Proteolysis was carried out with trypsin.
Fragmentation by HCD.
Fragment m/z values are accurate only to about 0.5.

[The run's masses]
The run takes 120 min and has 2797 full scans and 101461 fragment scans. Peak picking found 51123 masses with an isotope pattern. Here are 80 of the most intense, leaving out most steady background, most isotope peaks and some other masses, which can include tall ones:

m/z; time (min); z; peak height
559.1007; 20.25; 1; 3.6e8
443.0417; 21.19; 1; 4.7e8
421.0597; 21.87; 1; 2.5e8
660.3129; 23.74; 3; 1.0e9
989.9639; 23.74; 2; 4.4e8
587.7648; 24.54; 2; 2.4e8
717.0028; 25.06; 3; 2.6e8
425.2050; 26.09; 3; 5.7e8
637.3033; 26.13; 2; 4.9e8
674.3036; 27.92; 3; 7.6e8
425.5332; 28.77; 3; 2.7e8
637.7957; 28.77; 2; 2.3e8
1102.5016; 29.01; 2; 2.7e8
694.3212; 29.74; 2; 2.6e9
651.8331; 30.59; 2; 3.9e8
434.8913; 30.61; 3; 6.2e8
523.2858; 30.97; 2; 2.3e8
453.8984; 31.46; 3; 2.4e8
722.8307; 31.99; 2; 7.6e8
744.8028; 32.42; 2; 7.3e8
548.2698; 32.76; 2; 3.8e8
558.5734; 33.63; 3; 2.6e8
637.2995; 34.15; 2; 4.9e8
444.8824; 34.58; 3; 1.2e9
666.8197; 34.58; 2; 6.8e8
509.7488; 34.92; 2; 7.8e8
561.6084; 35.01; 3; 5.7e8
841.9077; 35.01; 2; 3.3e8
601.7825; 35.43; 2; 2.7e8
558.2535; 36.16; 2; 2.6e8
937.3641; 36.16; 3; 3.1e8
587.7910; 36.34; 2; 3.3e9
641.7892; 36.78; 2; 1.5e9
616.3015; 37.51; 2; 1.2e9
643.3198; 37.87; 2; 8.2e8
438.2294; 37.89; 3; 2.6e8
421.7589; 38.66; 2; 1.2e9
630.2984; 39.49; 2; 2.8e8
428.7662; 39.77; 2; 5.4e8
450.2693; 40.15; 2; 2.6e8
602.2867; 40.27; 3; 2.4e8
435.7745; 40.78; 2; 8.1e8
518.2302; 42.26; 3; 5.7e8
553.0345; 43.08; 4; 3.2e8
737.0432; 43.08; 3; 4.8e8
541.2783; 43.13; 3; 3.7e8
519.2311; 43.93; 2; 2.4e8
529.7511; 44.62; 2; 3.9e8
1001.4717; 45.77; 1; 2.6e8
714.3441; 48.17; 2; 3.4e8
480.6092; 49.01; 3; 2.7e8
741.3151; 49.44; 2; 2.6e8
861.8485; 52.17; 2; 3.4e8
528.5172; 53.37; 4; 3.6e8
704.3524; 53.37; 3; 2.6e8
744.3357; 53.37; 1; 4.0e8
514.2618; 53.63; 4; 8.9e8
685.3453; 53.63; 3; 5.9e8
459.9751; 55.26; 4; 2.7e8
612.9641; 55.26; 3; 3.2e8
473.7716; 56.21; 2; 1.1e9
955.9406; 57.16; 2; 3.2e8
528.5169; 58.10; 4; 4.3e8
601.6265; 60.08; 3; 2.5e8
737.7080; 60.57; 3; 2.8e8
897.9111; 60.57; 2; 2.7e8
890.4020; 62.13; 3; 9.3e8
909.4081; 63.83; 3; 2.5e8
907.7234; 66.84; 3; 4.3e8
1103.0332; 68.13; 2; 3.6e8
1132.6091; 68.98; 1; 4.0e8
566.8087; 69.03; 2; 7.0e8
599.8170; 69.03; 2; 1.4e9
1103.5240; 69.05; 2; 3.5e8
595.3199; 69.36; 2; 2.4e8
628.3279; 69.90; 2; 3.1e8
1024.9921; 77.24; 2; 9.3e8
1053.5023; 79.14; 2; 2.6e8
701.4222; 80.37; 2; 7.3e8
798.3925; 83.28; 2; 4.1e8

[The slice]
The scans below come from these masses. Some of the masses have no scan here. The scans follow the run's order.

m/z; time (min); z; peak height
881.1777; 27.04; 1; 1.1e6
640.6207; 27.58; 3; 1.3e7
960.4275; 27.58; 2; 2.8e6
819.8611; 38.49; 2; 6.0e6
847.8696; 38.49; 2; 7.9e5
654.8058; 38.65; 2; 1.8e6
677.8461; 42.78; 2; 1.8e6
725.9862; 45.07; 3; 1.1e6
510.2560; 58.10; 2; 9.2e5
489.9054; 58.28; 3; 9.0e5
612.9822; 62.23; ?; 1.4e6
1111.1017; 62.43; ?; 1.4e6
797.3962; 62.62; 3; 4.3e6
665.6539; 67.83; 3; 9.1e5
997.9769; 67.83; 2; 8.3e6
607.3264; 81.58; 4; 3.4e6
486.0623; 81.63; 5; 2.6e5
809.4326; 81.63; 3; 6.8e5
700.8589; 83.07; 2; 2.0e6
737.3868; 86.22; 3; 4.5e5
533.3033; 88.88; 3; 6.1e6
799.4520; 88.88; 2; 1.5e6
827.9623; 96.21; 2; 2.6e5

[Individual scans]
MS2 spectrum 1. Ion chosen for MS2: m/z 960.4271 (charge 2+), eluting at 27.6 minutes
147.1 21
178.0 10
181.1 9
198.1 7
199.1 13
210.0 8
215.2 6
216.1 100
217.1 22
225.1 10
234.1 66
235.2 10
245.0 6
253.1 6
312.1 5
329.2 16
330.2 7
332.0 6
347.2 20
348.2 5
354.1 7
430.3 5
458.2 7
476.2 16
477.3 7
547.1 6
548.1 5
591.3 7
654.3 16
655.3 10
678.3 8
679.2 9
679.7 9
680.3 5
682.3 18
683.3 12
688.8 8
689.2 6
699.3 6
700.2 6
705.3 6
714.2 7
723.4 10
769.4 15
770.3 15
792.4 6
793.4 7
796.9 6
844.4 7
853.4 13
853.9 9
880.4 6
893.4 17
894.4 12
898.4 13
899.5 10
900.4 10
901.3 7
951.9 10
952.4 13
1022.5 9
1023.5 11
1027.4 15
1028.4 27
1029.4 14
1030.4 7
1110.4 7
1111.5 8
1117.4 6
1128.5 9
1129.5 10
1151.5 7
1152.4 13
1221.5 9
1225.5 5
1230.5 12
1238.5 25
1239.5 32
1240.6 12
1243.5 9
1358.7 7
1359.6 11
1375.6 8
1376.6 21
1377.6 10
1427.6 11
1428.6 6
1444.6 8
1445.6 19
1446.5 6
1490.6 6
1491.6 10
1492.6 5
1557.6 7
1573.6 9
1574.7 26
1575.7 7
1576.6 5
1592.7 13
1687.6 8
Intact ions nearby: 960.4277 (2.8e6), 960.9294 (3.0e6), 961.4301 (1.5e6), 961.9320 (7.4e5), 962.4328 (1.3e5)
Ranked matches:
1) SQLTDHSEETNSDELSK, 99%
Annotated peaks: {"147.1": "y1", "198.1": "b2-H2O", "199.1": "b2-NH3", "216.1": "b2", "234.1": "y2", "312.1": "b3-NH3", "329.2": "b3", "347.2": "y3", "430.3": "b4", "458.2": "y4-H2O", "476.2": "y4", "477.3": "y4+i", "591.3": "y5", "654.3": "a6", "678.3": "y6", "682.3": "b6", "769.4": "b7", "792.4": "y7", "880.4": "b8-H2O", "893.4": "y8", "894.4": "y8+i", "898.4": "b8", "899.5": "b8+i", "1022.5": "y9", "1027.4": "b9", "1110.4": "b10-H2O", "1111.5": "b10-NH3", "1128.5": "b10", "1151.5": "y10", "1221.5": "y11-NH3", "1225.5": "b11-NH3", "1238.5": "y11", "1358.7": "y12-NH3", "1375.6": "y12", "1427.6": "b13-NH3", "1428.6": "b13-NH3+i", "1444.6": "b13", "1490.6": "y13", "1573.6": "b14"}

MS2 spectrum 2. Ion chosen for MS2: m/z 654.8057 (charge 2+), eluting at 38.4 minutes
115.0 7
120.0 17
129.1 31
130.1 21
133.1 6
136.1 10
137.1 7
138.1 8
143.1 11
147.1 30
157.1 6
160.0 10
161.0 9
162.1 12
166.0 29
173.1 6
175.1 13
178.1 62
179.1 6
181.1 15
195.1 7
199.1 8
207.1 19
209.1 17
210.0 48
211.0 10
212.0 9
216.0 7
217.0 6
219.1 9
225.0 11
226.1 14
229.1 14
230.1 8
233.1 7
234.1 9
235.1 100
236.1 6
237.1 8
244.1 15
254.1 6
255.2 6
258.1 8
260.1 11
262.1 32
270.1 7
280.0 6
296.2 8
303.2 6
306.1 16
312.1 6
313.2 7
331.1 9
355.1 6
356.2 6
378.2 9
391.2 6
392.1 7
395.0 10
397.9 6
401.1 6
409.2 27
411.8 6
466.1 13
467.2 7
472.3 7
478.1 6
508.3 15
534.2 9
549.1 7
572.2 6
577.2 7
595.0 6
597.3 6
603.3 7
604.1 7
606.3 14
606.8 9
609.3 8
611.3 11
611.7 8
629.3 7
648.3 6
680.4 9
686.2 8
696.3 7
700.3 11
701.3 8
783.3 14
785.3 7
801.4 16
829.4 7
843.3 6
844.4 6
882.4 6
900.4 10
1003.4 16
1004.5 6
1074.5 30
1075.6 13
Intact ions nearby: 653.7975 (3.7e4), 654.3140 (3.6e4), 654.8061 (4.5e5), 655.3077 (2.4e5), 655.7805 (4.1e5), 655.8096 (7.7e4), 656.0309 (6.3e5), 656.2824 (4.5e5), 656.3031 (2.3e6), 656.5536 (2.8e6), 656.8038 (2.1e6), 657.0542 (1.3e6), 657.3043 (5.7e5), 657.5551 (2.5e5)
Ranked matches:
1) PHAC[+57.0215]YATVFDK, 99%
Annotated peaks: {"120.0": "Imm-F", "129.1": "y1-H2O", "136.1": "Imm-Y", "147.1": "y1", "207.1": "a2", "235.1": "b2", "244.1": "y2-H2O", "262.1": "y2", "306.1": "b3", "391.2": "y3-H2O", "392.1": "y3-NH3", "409.2": "y3", "466.1": "b4", "508.3": "y4", "606.3": "y10²⁺", "609.3": "y5", "611.3": "b5-H2O", "629.3": "b5", "680.4": "y6", "700.3": "b6", "783.3": "b7-H2O", "801.4": "b7", "843.3": "y7", "882.4": "b8-H2O", "900.4": "b8", "1003.4": "y8", "1004.5": "y8+i", "1074.5": "y9", "1075.6": "y9+i"}

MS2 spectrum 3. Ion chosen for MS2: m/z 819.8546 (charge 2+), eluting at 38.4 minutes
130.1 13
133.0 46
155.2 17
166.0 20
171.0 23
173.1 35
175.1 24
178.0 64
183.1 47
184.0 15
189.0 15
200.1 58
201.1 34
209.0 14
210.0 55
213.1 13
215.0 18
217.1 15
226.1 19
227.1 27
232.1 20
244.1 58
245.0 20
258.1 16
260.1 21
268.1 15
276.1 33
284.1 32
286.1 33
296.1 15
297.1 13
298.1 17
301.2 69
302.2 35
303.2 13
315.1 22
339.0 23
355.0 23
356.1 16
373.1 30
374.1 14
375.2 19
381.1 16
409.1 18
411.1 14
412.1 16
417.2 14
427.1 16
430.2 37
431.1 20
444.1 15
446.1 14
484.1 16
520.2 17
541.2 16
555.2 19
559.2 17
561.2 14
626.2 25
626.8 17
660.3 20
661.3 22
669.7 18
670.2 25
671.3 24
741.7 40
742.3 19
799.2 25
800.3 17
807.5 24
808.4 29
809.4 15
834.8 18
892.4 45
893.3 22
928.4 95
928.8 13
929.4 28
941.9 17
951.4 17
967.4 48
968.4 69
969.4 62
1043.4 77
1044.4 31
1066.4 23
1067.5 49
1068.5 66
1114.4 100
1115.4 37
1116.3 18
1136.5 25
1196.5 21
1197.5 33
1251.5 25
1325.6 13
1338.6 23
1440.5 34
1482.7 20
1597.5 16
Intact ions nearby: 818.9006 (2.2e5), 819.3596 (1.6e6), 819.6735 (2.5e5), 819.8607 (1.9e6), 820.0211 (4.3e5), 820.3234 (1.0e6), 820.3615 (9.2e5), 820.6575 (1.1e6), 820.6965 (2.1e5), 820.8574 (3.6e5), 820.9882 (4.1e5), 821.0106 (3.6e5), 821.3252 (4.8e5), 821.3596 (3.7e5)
Ranked matches:
1) AQDQ[+0.9840]EVC[+57.0215]FTEEGPK, 75%
2) AQDQEVC[+57.0215]FTEEGPK picked at isotope +1, 10%
Annotated peaks for the first candidate: {"130.1": "y1-NH3", "183.1": "b2-NH3", "200.1": "b2", "226.1": "y2-H2O", "227.1": "y2-NH3", "244.1": "y2", "284.1": "y3-NH3", "298.1": "b3-NH3", "301.2": "y3", "315.1": "b3", "427.1": "b4-NH3", "430.2": "y4", "444.1": "b4", "541.2": "y5-H2O", "555.2": "b5-H2O", "559.2": "y5", "660.3": "y6", "807.5": "y7", "951.4": "a8", "967.4": "y8", "1066.4": "y9", "1338.6": "b11"}

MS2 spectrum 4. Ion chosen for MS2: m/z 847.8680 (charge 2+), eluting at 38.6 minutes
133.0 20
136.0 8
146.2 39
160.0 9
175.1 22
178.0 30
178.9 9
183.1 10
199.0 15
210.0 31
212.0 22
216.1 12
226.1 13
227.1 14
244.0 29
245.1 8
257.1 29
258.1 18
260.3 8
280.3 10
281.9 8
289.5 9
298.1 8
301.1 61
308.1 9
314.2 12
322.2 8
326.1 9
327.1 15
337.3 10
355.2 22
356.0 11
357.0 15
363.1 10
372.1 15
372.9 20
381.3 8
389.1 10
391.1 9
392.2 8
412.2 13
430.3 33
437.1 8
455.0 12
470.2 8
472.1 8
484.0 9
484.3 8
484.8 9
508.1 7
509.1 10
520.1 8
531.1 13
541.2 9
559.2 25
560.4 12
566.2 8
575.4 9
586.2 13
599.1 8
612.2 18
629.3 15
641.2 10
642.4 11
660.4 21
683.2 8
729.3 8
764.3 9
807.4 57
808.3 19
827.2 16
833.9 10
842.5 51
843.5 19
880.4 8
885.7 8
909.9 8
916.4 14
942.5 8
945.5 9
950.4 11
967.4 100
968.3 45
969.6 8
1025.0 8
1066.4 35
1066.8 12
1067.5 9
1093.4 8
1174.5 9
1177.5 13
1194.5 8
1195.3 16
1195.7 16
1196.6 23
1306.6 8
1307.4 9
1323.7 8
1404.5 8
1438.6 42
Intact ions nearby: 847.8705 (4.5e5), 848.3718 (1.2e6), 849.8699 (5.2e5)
Ranked matches:
1) [+57.0215]-AQDQEVC[+57.0215]FTEEGPK, 65%
Annotated peaks: {"226.1": "y2-H2O", "227.1": "y2-NH3", "244.0": "y2", "257.1": "b2", "301.1": "y3", "372.1": "b3", "412.2": "y4-H2O", "430.3": "y4", "472.1": "a4", "484.3": "y8²⁺", "541.2": "y5-H2O", "559.2": "y5", "560.4": "y5+i", "612.2": "b5-NH3", "629.3": "b5", "660.4": "y6", "807.4": "y7", "808.3": "y7+i", "950.4": "y8-NH3", "967.4": "y8", "968.3": "y8+i", "1066.4": "y9", "1177.5": "y10-H2O", "1323.7": "y11", "1438.6": "y12"}

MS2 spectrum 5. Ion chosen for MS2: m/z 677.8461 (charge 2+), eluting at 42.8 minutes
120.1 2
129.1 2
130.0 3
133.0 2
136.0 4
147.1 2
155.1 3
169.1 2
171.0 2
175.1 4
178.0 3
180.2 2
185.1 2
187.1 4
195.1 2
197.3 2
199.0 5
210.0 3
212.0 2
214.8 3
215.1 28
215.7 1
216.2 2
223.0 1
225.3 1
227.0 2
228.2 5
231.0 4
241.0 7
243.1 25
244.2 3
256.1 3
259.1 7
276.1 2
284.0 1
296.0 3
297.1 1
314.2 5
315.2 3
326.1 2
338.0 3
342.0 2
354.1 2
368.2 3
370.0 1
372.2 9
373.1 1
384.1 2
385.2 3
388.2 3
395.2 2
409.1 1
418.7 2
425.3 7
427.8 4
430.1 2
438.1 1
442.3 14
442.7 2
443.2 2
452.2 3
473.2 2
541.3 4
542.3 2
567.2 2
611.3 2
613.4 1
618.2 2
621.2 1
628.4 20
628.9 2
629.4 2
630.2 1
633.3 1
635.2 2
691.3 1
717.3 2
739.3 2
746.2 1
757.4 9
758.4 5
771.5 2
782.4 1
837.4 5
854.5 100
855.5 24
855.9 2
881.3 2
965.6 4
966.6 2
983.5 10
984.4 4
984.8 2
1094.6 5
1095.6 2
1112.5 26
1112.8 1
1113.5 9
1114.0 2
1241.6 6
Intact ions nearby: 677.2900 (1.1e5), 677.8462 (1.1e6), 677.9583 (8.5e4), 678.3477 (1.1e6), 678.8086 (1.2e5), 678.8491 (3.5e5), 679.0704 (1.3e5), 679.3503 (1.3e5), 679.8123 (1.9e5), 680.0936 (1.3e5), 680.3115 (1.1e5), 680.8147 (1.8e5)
Ranked matches:
1) LEEEPESVGPLR, 99%
Annotated peaks: {"175.1": "y1", "215.1": "a2", "243.1": "b2", "368.2": "y3-NH3", "372.2": "b3", "373.1": "b3+i", "385.2": "y3", "425.3": "y4-NH3", "427.8": "y8²⁺", "442.3": "y4", "473.2": "a4", "541.3": "y5", "628.4": "y6", "757.4": "y7", "758.4": "y7+i", "837.4": "y8-NH3", "854.5": "y8", "855.5": "y8+i", "965.6": "y9-H2O", "966.6": "y9-H2O+i", "983.5": "y9", "984.4": "y9+i", "1094.6": "y10-H2O", "1095.6": "y10-H2O+i", "1112.5": "y10", "1241.6": "y11"}

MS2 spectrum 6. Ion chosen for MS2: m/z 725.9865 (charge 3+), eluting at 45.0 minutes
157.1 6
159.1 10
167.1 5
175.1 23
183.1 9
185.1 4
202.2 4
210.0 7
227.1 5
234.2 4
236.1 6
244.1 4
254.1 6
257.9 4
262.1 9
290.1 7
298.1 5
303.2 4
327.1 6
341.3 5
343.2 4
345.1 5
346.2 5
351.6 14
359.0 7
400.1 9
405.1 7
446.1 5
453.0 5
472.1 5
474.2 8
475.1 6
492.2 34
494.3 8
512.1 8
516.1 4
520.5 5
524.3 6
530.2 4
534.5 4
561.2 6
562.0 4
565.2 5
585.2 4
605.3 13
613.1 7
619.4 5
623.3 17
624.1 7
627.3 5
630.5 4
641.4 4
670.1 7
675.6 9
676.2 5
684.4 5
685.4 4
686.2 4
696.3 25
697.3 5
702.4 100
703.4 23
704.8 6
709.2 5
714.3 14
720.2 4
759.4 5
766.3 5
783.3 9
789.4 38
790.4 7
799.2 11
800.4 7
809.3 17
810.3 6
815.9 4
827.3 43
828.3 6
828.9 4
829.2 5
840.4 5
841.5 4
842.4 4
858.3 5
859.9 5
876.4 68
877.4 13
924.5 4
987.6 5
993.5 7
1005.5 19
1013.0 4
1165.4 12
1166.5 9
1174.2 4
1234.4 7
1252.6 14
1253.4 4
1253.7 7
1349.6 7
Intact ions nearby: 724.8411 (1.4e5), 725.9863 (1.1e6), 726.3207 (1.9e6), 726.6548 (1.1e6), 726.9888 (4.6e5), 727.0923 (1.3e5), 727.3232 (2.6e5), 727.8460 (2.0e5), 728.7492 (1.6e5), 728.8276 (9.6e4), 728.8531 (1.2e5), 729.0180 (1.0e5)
Ranked matches:
1) WEHC[+57.0215]TIPSC[+57.0215]ESSPLSTER, 99%
Annotated peaks: {"157.1": "y1-H2O", "159.1": "Imm-W", "175.1": "y1", "351.6": "y6²⁺", "405.1": "y3", "474.2": "y4-H2O", "492.2": "y4", "494.3": "y9-H2O²⁺", "605.3": "y5", "613.1": "b4", "675.6": "y12²⁺", "684.4": "y6-H2O", "696.3": "b5-H2O", "697.3": "b5-H2O+i", "702.4": "y6", "703.4": "y6+i", "714.3": "b5", "789.4": "y7", "790.4": "y7+i", "809.3": "b6-H2O", "810.3": "b6-H2O+i", "827.3": "b6", "828.3": "b6+i", "876.4": "y8", "877.4": "y8+i", "924.5": "b7", "1005.5": "y9", "1165.4": "y10", "1166.5": "y10+i", "1252.6": "y11", "1349.6": "y12"}

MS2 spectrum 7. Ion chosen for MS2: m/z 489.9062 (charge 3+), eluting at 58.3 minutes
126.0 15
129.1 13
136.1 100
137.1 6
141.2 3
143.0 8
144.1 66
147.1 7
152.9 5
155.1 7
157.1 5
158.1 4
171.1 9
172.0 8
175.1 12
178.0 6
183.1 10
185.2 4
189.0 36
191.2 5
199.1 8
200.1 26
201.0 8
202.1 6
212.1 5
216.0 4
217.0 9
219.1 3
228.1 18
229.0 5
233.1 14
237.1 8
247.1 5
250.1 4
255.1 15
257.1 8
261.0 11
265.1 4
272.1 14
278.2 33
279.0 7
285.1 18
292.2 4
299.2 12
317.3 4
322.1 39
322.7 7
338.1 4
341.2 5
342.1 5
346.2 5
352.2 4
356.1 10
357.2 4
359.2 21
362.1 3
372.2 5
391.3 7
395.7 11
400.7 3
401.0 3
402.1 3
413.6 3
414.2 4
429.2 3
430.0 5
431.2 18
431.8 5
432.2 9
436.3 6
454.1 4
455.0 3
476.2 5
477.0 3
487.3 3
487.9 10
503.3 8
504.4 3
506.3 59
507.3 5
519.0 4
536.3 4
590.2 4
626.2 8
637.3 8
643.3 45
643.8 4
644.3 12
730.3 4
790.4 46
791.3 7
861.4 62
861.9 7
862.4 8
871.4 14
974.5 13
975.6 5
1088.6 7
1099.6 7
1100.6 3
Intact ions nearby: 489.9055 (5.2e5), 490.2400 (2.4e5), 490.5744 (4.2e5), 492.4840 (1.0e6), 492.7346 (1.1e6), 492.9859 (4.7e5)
Ranked matches:
1) DTYNIAFHFSPR, 99%
Annotated peaks: {"136.1": "Imm-Y", "157.1": "y1-H2O", "175.1": "y1", "189.0": "a2", "199.1": "b2-H2O", "217.0": "b2", "255.1": "y2-NH3", "272.1": "y2", "322.1": "y5²⁺", "341.2": "y3-H2O", "352.2": "a3", "359.2": "y3", "362.1": "b3-H2O", "395.7": "y6²⁺", "431.2": "y7²⁺", "487.9": "y8²⁺", "506.3": "y4", "507.3": "y4+i", "643.3": "y5", "790.4": "y6", "791.3": "y6+i", "861.4": "y7", "974.5": "y8", "975.6": "y8+i", "1088.6": "y9"}

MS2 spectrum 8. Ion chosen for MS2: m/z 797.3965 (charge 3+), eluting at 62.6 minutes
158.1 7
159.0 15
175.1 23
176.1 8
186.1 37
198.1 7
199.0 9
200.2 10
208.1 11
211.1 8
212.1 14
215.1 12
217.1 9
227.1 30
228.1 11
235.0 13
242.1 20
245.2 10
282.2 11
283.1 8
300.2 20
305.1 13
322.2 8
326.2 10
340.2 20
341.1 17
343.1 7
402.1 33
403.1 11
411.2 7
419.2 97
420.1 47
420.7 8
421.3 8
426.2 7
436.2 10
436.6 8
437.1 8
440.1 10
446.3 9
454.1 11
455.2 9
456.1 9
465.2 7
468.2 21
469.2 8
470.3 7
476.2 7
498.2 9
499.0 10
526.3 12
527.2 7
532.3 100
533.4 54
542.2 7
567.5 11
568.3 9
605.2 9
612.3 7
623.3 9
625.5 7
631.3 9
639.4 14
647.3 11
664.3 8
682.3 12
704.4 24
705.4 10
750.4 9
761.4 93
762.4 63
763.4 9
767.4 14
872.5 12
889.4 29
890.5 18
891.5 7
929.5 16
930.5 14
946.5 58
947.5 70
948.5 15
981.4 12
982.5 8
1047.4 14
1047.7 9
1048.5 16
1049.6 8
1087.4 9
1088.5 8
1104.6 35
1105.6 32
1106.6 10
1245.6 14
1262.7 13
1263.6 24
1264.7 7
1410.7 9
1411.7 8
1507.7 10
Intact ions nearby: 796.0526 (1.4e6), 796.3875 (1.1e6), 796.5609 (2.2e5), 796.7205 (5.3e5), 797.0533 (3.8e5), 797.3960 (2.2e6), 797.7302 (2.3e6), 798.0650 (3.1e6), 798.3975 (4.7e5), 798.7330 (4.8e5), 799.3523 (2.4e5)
Ranked matches:
1) GKNPELQVDFGTGTGQGGDIPFR, 99%
Annotated peaks: {"175.1": "y1", "186.1": "b2", "282.2": "b3-H2O", "300.2": "b3", "305.1": "y2-NH3", "322.2": "y2", "419.2": "y3", "526.3": "b5", "532.3": "y4", "639.4": "b6", "647.3": "y5", "704.4": "y6", "750.4": "b7-NH3", "761.4": "y7", "767.4": "b7", "872.5": "b18²⁺ or y8-NH3", "889.4": "y8", "890.5": "y8+i", "929.5": "y9-NH3", "946.5": "y9", "981.4": "b9", "982.5": "b9+i", "1104.6": "y11", "1245.6": "y13-NH3", "1262.7": "y13", "1507.7": "y15-NH3"}

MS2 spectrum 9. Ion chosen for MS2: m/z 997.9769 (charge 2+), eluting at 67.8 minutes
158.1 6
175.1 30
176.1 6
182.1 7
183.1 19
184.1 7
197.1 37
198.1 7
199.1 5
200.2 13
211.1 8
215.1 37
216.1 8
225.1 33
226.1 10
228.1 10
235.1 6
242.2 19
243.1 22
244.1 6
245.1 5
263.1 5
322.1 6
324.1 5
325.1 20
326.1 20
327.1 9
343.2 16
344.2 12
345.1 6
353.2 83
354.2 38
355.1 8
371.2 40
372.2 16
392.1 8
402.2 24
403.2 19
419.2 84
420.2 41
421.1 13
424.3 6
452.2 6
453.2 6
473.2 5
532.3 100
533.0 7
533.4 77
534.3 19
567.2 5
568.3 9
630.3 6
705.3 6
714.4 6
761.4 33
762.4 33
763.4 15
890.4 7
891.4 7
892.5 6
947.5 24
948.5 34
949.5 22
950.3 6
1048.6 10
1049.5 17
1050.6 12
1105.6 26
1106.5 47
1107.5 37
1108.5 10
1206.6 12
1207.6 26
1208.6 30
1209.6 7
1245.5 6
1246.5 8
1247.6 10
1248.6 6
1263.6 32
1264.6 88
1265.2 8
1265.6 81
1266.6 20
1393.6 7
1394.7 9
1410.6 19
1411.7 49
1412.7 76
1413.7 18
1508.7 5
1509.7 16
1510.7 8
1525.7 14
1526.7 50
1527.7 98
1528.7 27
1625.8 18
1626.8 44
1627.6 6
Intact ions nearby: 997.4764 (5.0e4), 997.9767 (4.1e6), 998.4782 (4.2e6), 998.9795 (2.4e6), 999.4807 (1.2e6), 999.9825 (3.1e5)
Ranked matches:
1) ELQVDFGTGTGEGGDIPFR, 99%
Annotated peaks: {"158.1": "y1-NH3", "175.1": "y1", "215.1": "a2", "225.1": "b2-H2O", "243.1": "b2", "322.1": "y2", "343.2": "a3", "353.2": "b3-H2O", "371.2": "b3", "402.2": "y3-NH3", "419.2": "y3", "452.2": "b4-H2O", "453.2": "b4-NH3", "532.3": "y4", "567.2": "b5-H2O", "568.3": "b5-NH3", "630.3": "y5-NH3", "714.4": "b6-H2O", "761.4": "y7", "947.5": "y9 or b9", "1048.6": "y10 or b10", "1105.6": "y11 or b11", "1206.6": "y12", "1245.5": "y13-H2O", "1246.5": "y13-NH3", "1263.6": "y13", "1393.6": "y14-NH3", "1410.6": "y14", "1508.7": "y15-NH3", "1525.7": "y15"}

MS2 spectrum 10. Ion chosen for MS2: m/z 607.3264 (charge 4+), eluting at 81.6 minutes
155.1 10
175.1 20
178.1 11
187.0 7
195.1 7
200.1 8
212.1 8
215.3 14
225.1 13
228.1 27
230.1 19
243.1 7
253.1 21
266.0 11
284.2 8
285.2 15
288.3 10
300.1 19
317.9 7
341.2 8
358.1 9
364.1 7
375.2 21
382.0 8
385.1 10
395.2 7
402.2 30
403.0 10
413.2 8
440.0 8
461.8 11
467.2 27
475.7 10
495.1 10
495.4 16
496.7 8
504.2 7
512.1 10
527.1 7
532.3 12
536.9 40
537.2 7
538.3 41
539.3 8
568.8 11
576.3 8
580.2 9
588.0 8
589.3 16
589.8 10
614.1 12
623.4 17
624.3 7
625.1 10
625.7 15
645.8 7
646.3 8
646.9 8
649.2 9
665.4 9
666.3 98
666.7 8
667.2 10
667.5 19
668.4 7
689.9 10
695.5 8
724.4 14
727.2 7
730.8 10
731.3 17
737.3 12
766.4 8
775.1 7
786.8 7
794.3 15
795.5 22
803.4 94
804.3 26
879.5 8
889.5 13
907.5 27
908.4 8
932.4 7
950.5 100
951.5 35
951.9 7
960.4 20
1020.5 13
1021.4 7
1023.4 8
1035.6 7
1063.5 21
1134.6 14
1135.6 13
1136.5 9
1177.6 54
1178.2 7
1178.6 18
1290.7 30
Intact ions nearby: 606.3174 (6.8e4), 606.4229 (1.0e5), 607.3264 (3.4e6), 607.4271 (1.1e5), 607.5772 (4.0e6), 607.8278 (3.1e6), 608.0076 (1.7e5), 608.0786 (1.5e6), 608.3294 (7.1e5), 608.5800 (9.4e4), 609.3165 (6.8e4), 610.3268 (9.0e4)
Ranked matches:
1) TKLEDHLEGIINIFHQYSIR, 99%
Annotated peaks: {"175.1": "y1", "212.1": "b2-H2O", "230.1": "b2", "288.3": "y2", "375.2": "y3", "402.2": "y6²⁺", "532.3": "y8²⁺", "538.3": "y4", "539.3": "y4+i", "568.8": "b10²⁺", "589.3": "y9²⁺", "645.8": "y10²⁺", "666.3": "y5", "724.4": "b6", "795.5": "y13²⁺", "803.4": "y6", "804.3": "y6+i", "932.4": "y7-H2O", "950.5": "y7", "951.5": "y7+i", "1023.4": "b9", "1063.5": "y8", "1177.6": "y9", "1290.7": "y10"}

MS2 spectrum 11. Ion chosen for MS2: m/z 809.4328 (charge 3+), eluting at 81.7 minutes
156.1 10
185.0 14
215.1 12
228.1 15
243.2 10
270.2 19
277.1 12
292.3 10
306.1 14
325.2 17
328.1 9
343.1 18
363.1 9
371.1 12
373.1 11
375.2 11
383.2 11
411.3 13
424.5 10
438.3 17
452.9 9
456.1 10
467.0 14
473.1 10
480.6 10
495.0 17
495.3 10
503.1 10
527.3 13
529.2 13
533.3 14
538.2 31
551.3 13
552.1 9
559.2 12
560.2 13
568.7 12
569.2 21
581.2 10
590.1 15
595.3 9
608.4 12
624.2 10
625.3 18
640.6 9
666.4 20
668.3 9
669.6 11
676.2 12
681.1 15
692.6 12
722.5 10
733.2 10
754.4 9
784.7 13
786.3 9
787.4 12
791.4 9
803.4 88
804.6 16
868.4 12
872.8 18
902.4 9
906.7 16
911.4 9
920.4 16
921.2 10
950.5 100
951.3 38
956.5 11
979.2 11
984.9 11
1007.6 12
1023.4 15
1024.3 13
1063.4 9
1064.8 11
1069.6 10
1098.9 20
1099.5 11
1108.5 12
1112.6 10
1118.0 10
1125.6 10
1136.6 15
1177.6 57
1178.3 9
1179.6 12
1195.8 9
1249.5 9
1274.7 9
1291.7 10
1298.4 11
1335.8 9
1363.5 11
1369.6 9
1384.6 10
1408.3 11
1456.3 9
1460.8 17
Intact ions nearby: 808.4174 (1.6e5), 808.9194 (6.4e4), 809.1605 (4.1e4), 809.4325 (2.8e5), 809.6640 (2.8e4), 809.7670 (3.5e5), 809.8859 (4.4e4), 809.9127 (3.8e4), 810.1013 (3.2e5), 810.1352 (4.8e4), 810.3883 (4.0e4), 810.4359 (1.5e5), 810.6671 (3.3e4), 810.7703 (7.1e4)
The same neutral mass as scan 10, at another charge and at about the same time. The peaks in common include that scan's b9, y3, y4, y5, y6, y7, y8 and y9.
Ranked matches:
1) TKLEDHLEGIINIFHQYSIR, 99%
Annotated peaks: {"325.2": "b3-H2O", "375.2": "y3", "538.2": "y4", "625.3": "b11²⁺", "666.4": "y5", "803.4": "y6", "804.6": "y6+i", "920.4": "y15²⁺", "950.5": "y7", "1023.4": "b9", "1063.4": "y8", "1136.6": "b10", "1177.6": "y9", "1460.8": "y12"}

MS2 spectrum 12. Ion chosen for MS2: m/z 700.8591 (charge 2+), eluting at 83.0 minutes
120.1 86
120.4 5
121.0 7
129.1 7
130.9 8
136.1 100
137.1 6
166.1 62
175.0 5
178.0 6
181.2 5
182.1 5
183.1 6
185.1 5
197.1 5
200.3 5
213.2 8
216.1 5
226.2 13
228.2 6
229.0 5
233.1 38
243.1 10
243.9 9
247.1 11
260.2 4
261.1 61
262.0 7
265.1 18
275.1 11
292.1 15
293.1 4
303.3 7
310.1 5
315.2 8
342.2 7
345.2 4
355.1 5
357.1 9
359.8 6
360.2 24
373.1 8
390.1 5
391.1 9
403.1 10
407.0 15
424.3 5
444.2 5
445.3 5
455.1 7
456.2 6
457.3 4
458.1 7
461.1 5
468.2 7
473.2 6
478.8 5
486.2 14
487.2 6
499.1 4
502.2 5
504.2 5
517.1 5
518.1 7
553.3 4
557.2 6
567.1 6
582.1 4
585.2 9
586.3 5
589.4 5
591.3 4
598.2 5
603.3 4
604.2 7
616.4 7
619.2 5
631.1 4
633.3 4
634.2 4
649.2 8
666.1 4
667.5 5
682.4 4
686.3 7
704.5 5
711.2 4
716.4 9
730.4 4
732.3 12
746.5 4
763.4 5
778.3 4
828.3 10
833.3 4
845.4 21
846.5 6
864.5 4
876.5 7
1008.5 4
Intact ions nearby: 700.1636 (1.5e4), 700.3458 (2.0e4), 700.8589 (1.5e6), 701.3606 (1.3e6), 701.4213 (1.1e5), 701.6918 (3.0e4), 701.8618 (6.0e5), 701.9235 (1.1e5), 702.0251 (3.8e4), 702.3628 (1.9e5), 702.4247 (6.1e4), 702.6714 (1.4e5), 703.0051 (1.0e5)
Ranked matches:
1) FLVLENEYQVF, 99%
Annotated peaks: {"136.1": "Imm-Y", "166.1": "y1", "233.1": "a2", "243.1": "b2-H2O", "247.1": "y2-H2O", "261.1": "b2", "265.1": "y2", "342.2": "b3-H2O", "360.2": "b3", "445.3": "a4", "473.2": "b4", "716.4": "b6", "828.3": "b7-NH3", "845.4": "b7", "846.5": "b7+i", "1008.5": "b8"}

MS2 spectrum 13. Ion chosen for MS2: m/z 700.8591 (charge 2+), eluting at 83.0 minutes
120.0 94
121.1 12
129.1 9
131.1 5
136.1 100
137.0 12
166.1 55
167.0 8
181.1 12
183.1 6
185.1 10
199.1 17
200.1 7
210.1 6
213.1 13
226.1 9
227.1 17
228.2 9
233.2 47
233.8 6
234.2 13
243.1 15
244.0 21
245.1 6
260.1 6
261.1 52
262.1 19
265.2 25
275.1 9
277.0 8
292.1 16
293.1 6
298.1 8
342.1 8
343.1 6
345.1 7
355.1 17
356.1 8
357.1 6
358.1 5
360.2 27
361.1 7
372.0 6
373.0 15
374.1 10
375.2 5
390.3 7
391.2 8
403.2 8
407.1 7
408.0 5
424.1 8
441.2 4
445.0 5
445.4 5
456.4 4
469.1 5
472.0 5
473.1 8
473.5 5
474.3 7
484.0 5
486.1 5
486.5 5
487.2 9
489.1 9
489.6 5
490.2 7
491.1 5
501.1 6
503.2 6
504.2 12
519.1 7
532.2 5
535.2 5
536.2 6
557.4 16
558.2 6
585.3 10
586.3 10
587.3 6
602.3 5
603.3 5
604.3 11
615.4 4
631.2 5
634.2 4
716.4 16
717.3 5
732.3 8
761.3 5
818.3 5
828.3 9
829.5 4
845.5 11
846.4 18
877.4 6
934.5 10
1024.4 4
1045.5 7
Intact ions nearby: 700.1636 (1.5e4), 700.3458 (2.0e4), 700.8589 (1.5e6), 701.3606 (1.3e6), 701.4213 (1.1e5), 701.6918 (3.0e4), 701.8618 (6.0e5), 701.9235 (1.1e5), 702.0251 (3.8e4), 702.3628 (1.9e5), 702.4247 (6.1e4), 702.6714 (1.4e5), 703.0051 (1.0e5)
The same precursor as scan 12 and at about the same time. Shared peaks include scan 12's b2, b3, b4, b6, b7, y1 and y2.
Ranked matches:
1) FLVLENEYQVF, 99%
Annotated peaks: {"136.1": "Imm-Y", "166.1": "y1", "233.2": "a2", "243.1": "b2-H2O", "261.1": "b2", "265.2": "y2", "342.1": "b3-H2O", "360.2": "b3", "361.1": "b3+i", "445.4": "a4", "473.1": "b4", "602.3": "b5", "716.4": "b6", "717.3": "b6+i", "845.5": "b7", "1024.4": "y8-NH3"}

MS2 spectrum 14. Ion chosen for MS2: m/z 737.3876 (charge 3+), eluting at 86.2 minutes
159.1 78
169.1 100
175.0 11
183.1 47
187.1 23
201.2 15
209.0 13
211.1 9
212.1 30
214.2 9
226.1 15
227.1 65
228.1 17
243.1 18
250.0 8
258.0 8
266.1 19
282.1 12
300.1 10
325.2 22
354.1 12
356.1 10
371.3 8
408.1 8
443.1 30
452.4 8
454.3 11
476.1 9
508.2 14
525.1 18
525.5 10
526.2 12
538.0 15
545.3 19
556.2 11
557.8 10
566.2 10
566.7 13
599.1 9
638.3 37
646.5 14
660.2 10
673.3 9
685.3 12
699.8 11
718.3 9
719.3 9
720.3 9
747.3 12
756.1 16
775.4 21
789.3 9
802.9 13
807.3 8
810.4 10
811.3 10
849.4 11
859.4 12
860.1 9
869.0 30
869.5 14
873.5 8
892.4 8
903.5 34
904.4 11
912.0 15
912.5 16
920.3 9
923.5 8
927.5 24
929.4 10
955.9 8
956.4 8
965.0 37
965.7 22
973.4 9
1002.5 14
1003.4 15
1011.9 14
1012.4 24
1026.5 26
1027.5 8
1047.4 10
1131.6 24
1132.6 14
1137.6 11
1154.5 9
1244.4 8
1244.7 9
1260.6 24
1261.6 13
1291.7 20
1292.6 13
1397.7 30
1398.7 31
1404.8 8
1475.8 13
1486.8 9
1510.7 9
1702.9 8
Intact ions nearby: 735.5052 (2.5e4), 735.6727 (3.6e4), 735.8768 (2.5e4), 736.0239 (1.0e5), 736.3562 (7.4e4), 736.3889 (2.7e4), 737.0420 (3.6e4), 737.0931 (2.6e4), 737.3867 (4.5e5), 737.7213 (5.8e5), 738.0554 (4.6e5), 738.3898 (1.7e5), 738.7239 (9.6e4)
Ranked matches:
1) APLPNLEALHQVEIELSEHA, 99%
Annotated peaks: {"169.1": "b2", "227.1": "y2", "282.1": "b3", "356.1": "y3", "443.1": "y4", "556.2": "y5", "646.5": "y11²⁺", "685.3": "y6", "802.9": "y14²⁺", "859.4": "y15²⁺", "927.5": "y8", "955.9": "y17-H2O²⁺", "965.0": "y17²⁺", "1026.5": "y9", "1027.5": "y9+i", "1154.5": "y10", "1291.7": "y11", "1292.6": "y11+i", "1404.8": "y12", "1475.8": "y13"}

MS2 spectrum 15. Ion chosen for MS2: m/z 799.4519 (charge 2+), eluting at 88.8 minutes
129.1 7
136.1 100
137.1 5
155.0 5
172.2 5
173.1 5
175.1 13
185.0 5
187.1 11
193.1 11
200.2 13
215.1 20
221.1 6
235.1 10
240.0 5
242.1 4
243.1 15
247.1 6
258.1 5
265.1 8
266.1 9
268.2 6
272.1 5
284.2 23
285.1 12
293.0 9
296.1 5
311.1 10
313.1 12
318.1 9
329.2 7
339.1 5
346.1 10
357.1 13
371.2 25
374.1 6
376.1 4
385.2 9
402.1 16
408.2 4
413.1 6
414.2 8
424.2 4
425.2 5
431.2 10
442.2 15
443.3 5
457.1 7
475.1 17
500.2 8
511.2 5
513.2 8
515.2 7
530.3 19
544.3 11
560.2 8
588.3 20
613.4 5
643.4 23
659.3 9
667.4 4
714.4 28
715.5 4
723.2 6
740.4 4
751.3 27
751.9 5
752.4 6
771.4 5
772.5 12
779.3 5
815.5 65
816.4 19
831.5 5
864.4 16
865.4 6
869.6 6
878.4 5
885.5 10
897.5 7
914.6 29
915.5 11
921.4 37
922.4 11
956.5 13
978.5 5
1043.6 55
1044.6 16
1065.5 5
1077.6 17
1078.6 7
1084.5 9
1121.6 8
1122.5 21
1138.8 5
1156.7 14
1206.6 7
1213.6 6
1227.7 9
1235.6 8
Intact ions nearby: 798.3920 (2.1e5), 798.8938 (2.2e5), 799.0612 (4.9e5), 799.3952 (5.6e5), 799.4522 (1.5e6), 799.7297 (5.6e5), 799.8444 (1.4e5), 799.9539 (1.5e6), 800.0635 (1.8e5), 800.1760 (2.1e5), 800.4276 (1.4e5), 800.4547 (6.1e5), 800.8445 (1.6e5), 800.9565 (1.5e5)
Ranked matches:
1) LEQAISALIDLFHK, 99%
Annotated peaks: {"129.1": "y1-H2O", "215.1": "a2", "243.1": "b2", "266.1": "y2-H2O", "284.2": "y2", "371.2": "b3", "413.1": "y3-H2O", "424.2": "b4-H2O", "425.2": "b4-NH3", "431.2": "y3", "442.2": "b4", "544.3": "y4", "659.3": "y5", "772.5": "y6", "885.5": "y7", "921.4": "b9-H2O", "922.4": "b9-H2O+i", "956.5": "y8", "1043.6": "y9", "1044.6": "y9+i", "1156.7": "y10", "1227.7": "y11"}

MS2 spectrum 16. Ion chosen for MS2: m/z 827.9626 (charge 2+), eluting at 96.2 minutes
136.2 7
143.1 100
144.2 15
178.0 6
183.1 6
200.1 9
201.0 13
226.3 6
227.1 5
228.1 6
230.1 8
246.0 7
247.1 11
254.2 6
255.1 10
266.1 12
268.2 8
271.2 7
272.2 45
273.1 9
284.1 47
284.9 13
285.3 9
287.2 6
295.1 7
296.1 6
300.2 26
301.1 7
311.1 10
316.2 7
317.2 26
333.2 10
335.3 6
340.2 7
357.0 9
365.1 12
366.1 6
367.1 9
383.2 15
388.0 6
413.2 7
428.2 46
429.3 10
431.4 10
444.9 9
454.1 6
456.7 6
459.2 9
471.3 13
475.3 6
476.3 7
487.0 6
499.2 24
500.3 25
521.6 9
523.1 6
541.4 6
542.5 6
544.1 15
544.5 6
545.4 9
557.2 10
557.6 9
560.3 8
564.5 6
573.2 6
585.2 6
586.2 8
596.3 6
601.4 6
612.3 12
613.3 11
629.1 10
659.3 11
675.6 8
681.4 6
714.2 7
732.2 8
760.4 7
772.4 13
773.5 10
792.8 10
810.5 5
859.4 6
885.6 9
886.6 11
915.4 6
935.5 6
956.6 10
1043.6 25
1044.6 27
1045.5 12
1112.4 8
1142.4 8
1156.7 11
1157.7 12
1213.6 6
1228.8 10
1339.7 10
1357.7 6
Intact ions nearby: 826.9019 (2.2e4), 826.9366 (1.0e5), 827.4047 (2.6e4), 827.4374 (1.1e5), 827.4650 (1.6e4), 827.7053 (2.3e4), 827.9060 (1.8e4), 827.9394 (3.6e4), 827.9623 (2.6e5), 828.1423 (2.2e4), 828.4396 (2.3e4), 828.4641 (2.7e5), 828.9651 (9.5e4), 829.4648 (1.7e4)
Relative to scan 15, the neutral mass is about 57.02 Da heavier. Shared peaks include scan 15's y3, y4, y5, y6, y7, y8, y9 and y10. Shifted by that mass: scan 15's b2 to 300.2, b3 to 428.2, b4 to 499.2.
Ranked matches:
1) [+57.0215]-LEQAISALIDLFHK, 70%
Annotated peaks: {"143.1": "a1", "266.1": "y2-H2O", "272.2": "a2", "284.1": "y2", "300.2": "b2", "413.2": "y3-H2O", "428.2": "b3", "429.3": "b3+i", "431.4": "y3", "471.3": "a4", "499.2": "b4", "544.1": "y4", "612.3": "b5", "659.3": "y5", "681.4": "b6-H2O", "772.4": "y6", "885.6": "y7", "956.6": "y8", "1043.6": "y9", "1156.7": "y10"}

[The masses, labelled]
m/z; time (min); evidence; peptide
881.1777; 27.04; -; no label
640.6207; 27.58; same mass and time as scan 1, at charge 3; SQLTDHSEETNSDELSK
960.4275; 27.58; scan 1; SQLTDHSEETNSDELSK
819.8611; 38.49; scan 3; AQDQ[+0.9840]EVC[+57.0215]FTEEGPK (uncertain)
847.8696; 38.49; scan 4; [+57.0215]-AQDQEVC[+57.0215]FTEEGPK (uncertain)
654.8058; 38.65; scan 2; PHAC[+57.0215]YATVFDK
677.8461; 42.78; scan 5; LEEEPESVGPLR
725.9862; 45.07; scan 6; WEHC[+57.0215]TIPSC[+57.0215]ESSPLSTER
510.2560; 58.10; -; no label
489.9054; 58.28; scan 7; DTYNIAFHFSPR
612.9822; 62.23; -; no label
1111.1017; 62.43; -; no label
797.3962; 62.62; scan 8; GKNPELQVDFGTGTGQGGDIPFR
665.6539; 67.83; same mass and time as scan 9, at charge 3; ELQVDFGTGTGEGGDIPFR
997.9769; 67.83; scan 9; ELQVDFGTGTGEGGDIPFR
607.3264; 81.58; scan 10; TKLEDHLEGIINIFHQYSIR
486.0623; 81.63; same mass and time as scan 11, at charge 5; TKLEDHLEGIINIFHQYSIR
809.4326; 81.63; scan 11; TKLEDHLEGIINIFHQYSIR
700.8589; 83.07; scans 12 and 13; FLVLENEYQVF
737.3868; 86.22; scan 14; APLPNLEALHQVEIELSEHA
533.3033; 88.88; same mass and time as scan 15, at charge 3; LEQAISALIDLFHK
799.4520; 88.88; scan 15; LEQAISALIDLFHK
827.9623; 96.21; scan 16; [+57.0215]-LEQAISALIDLFHK (uncertain)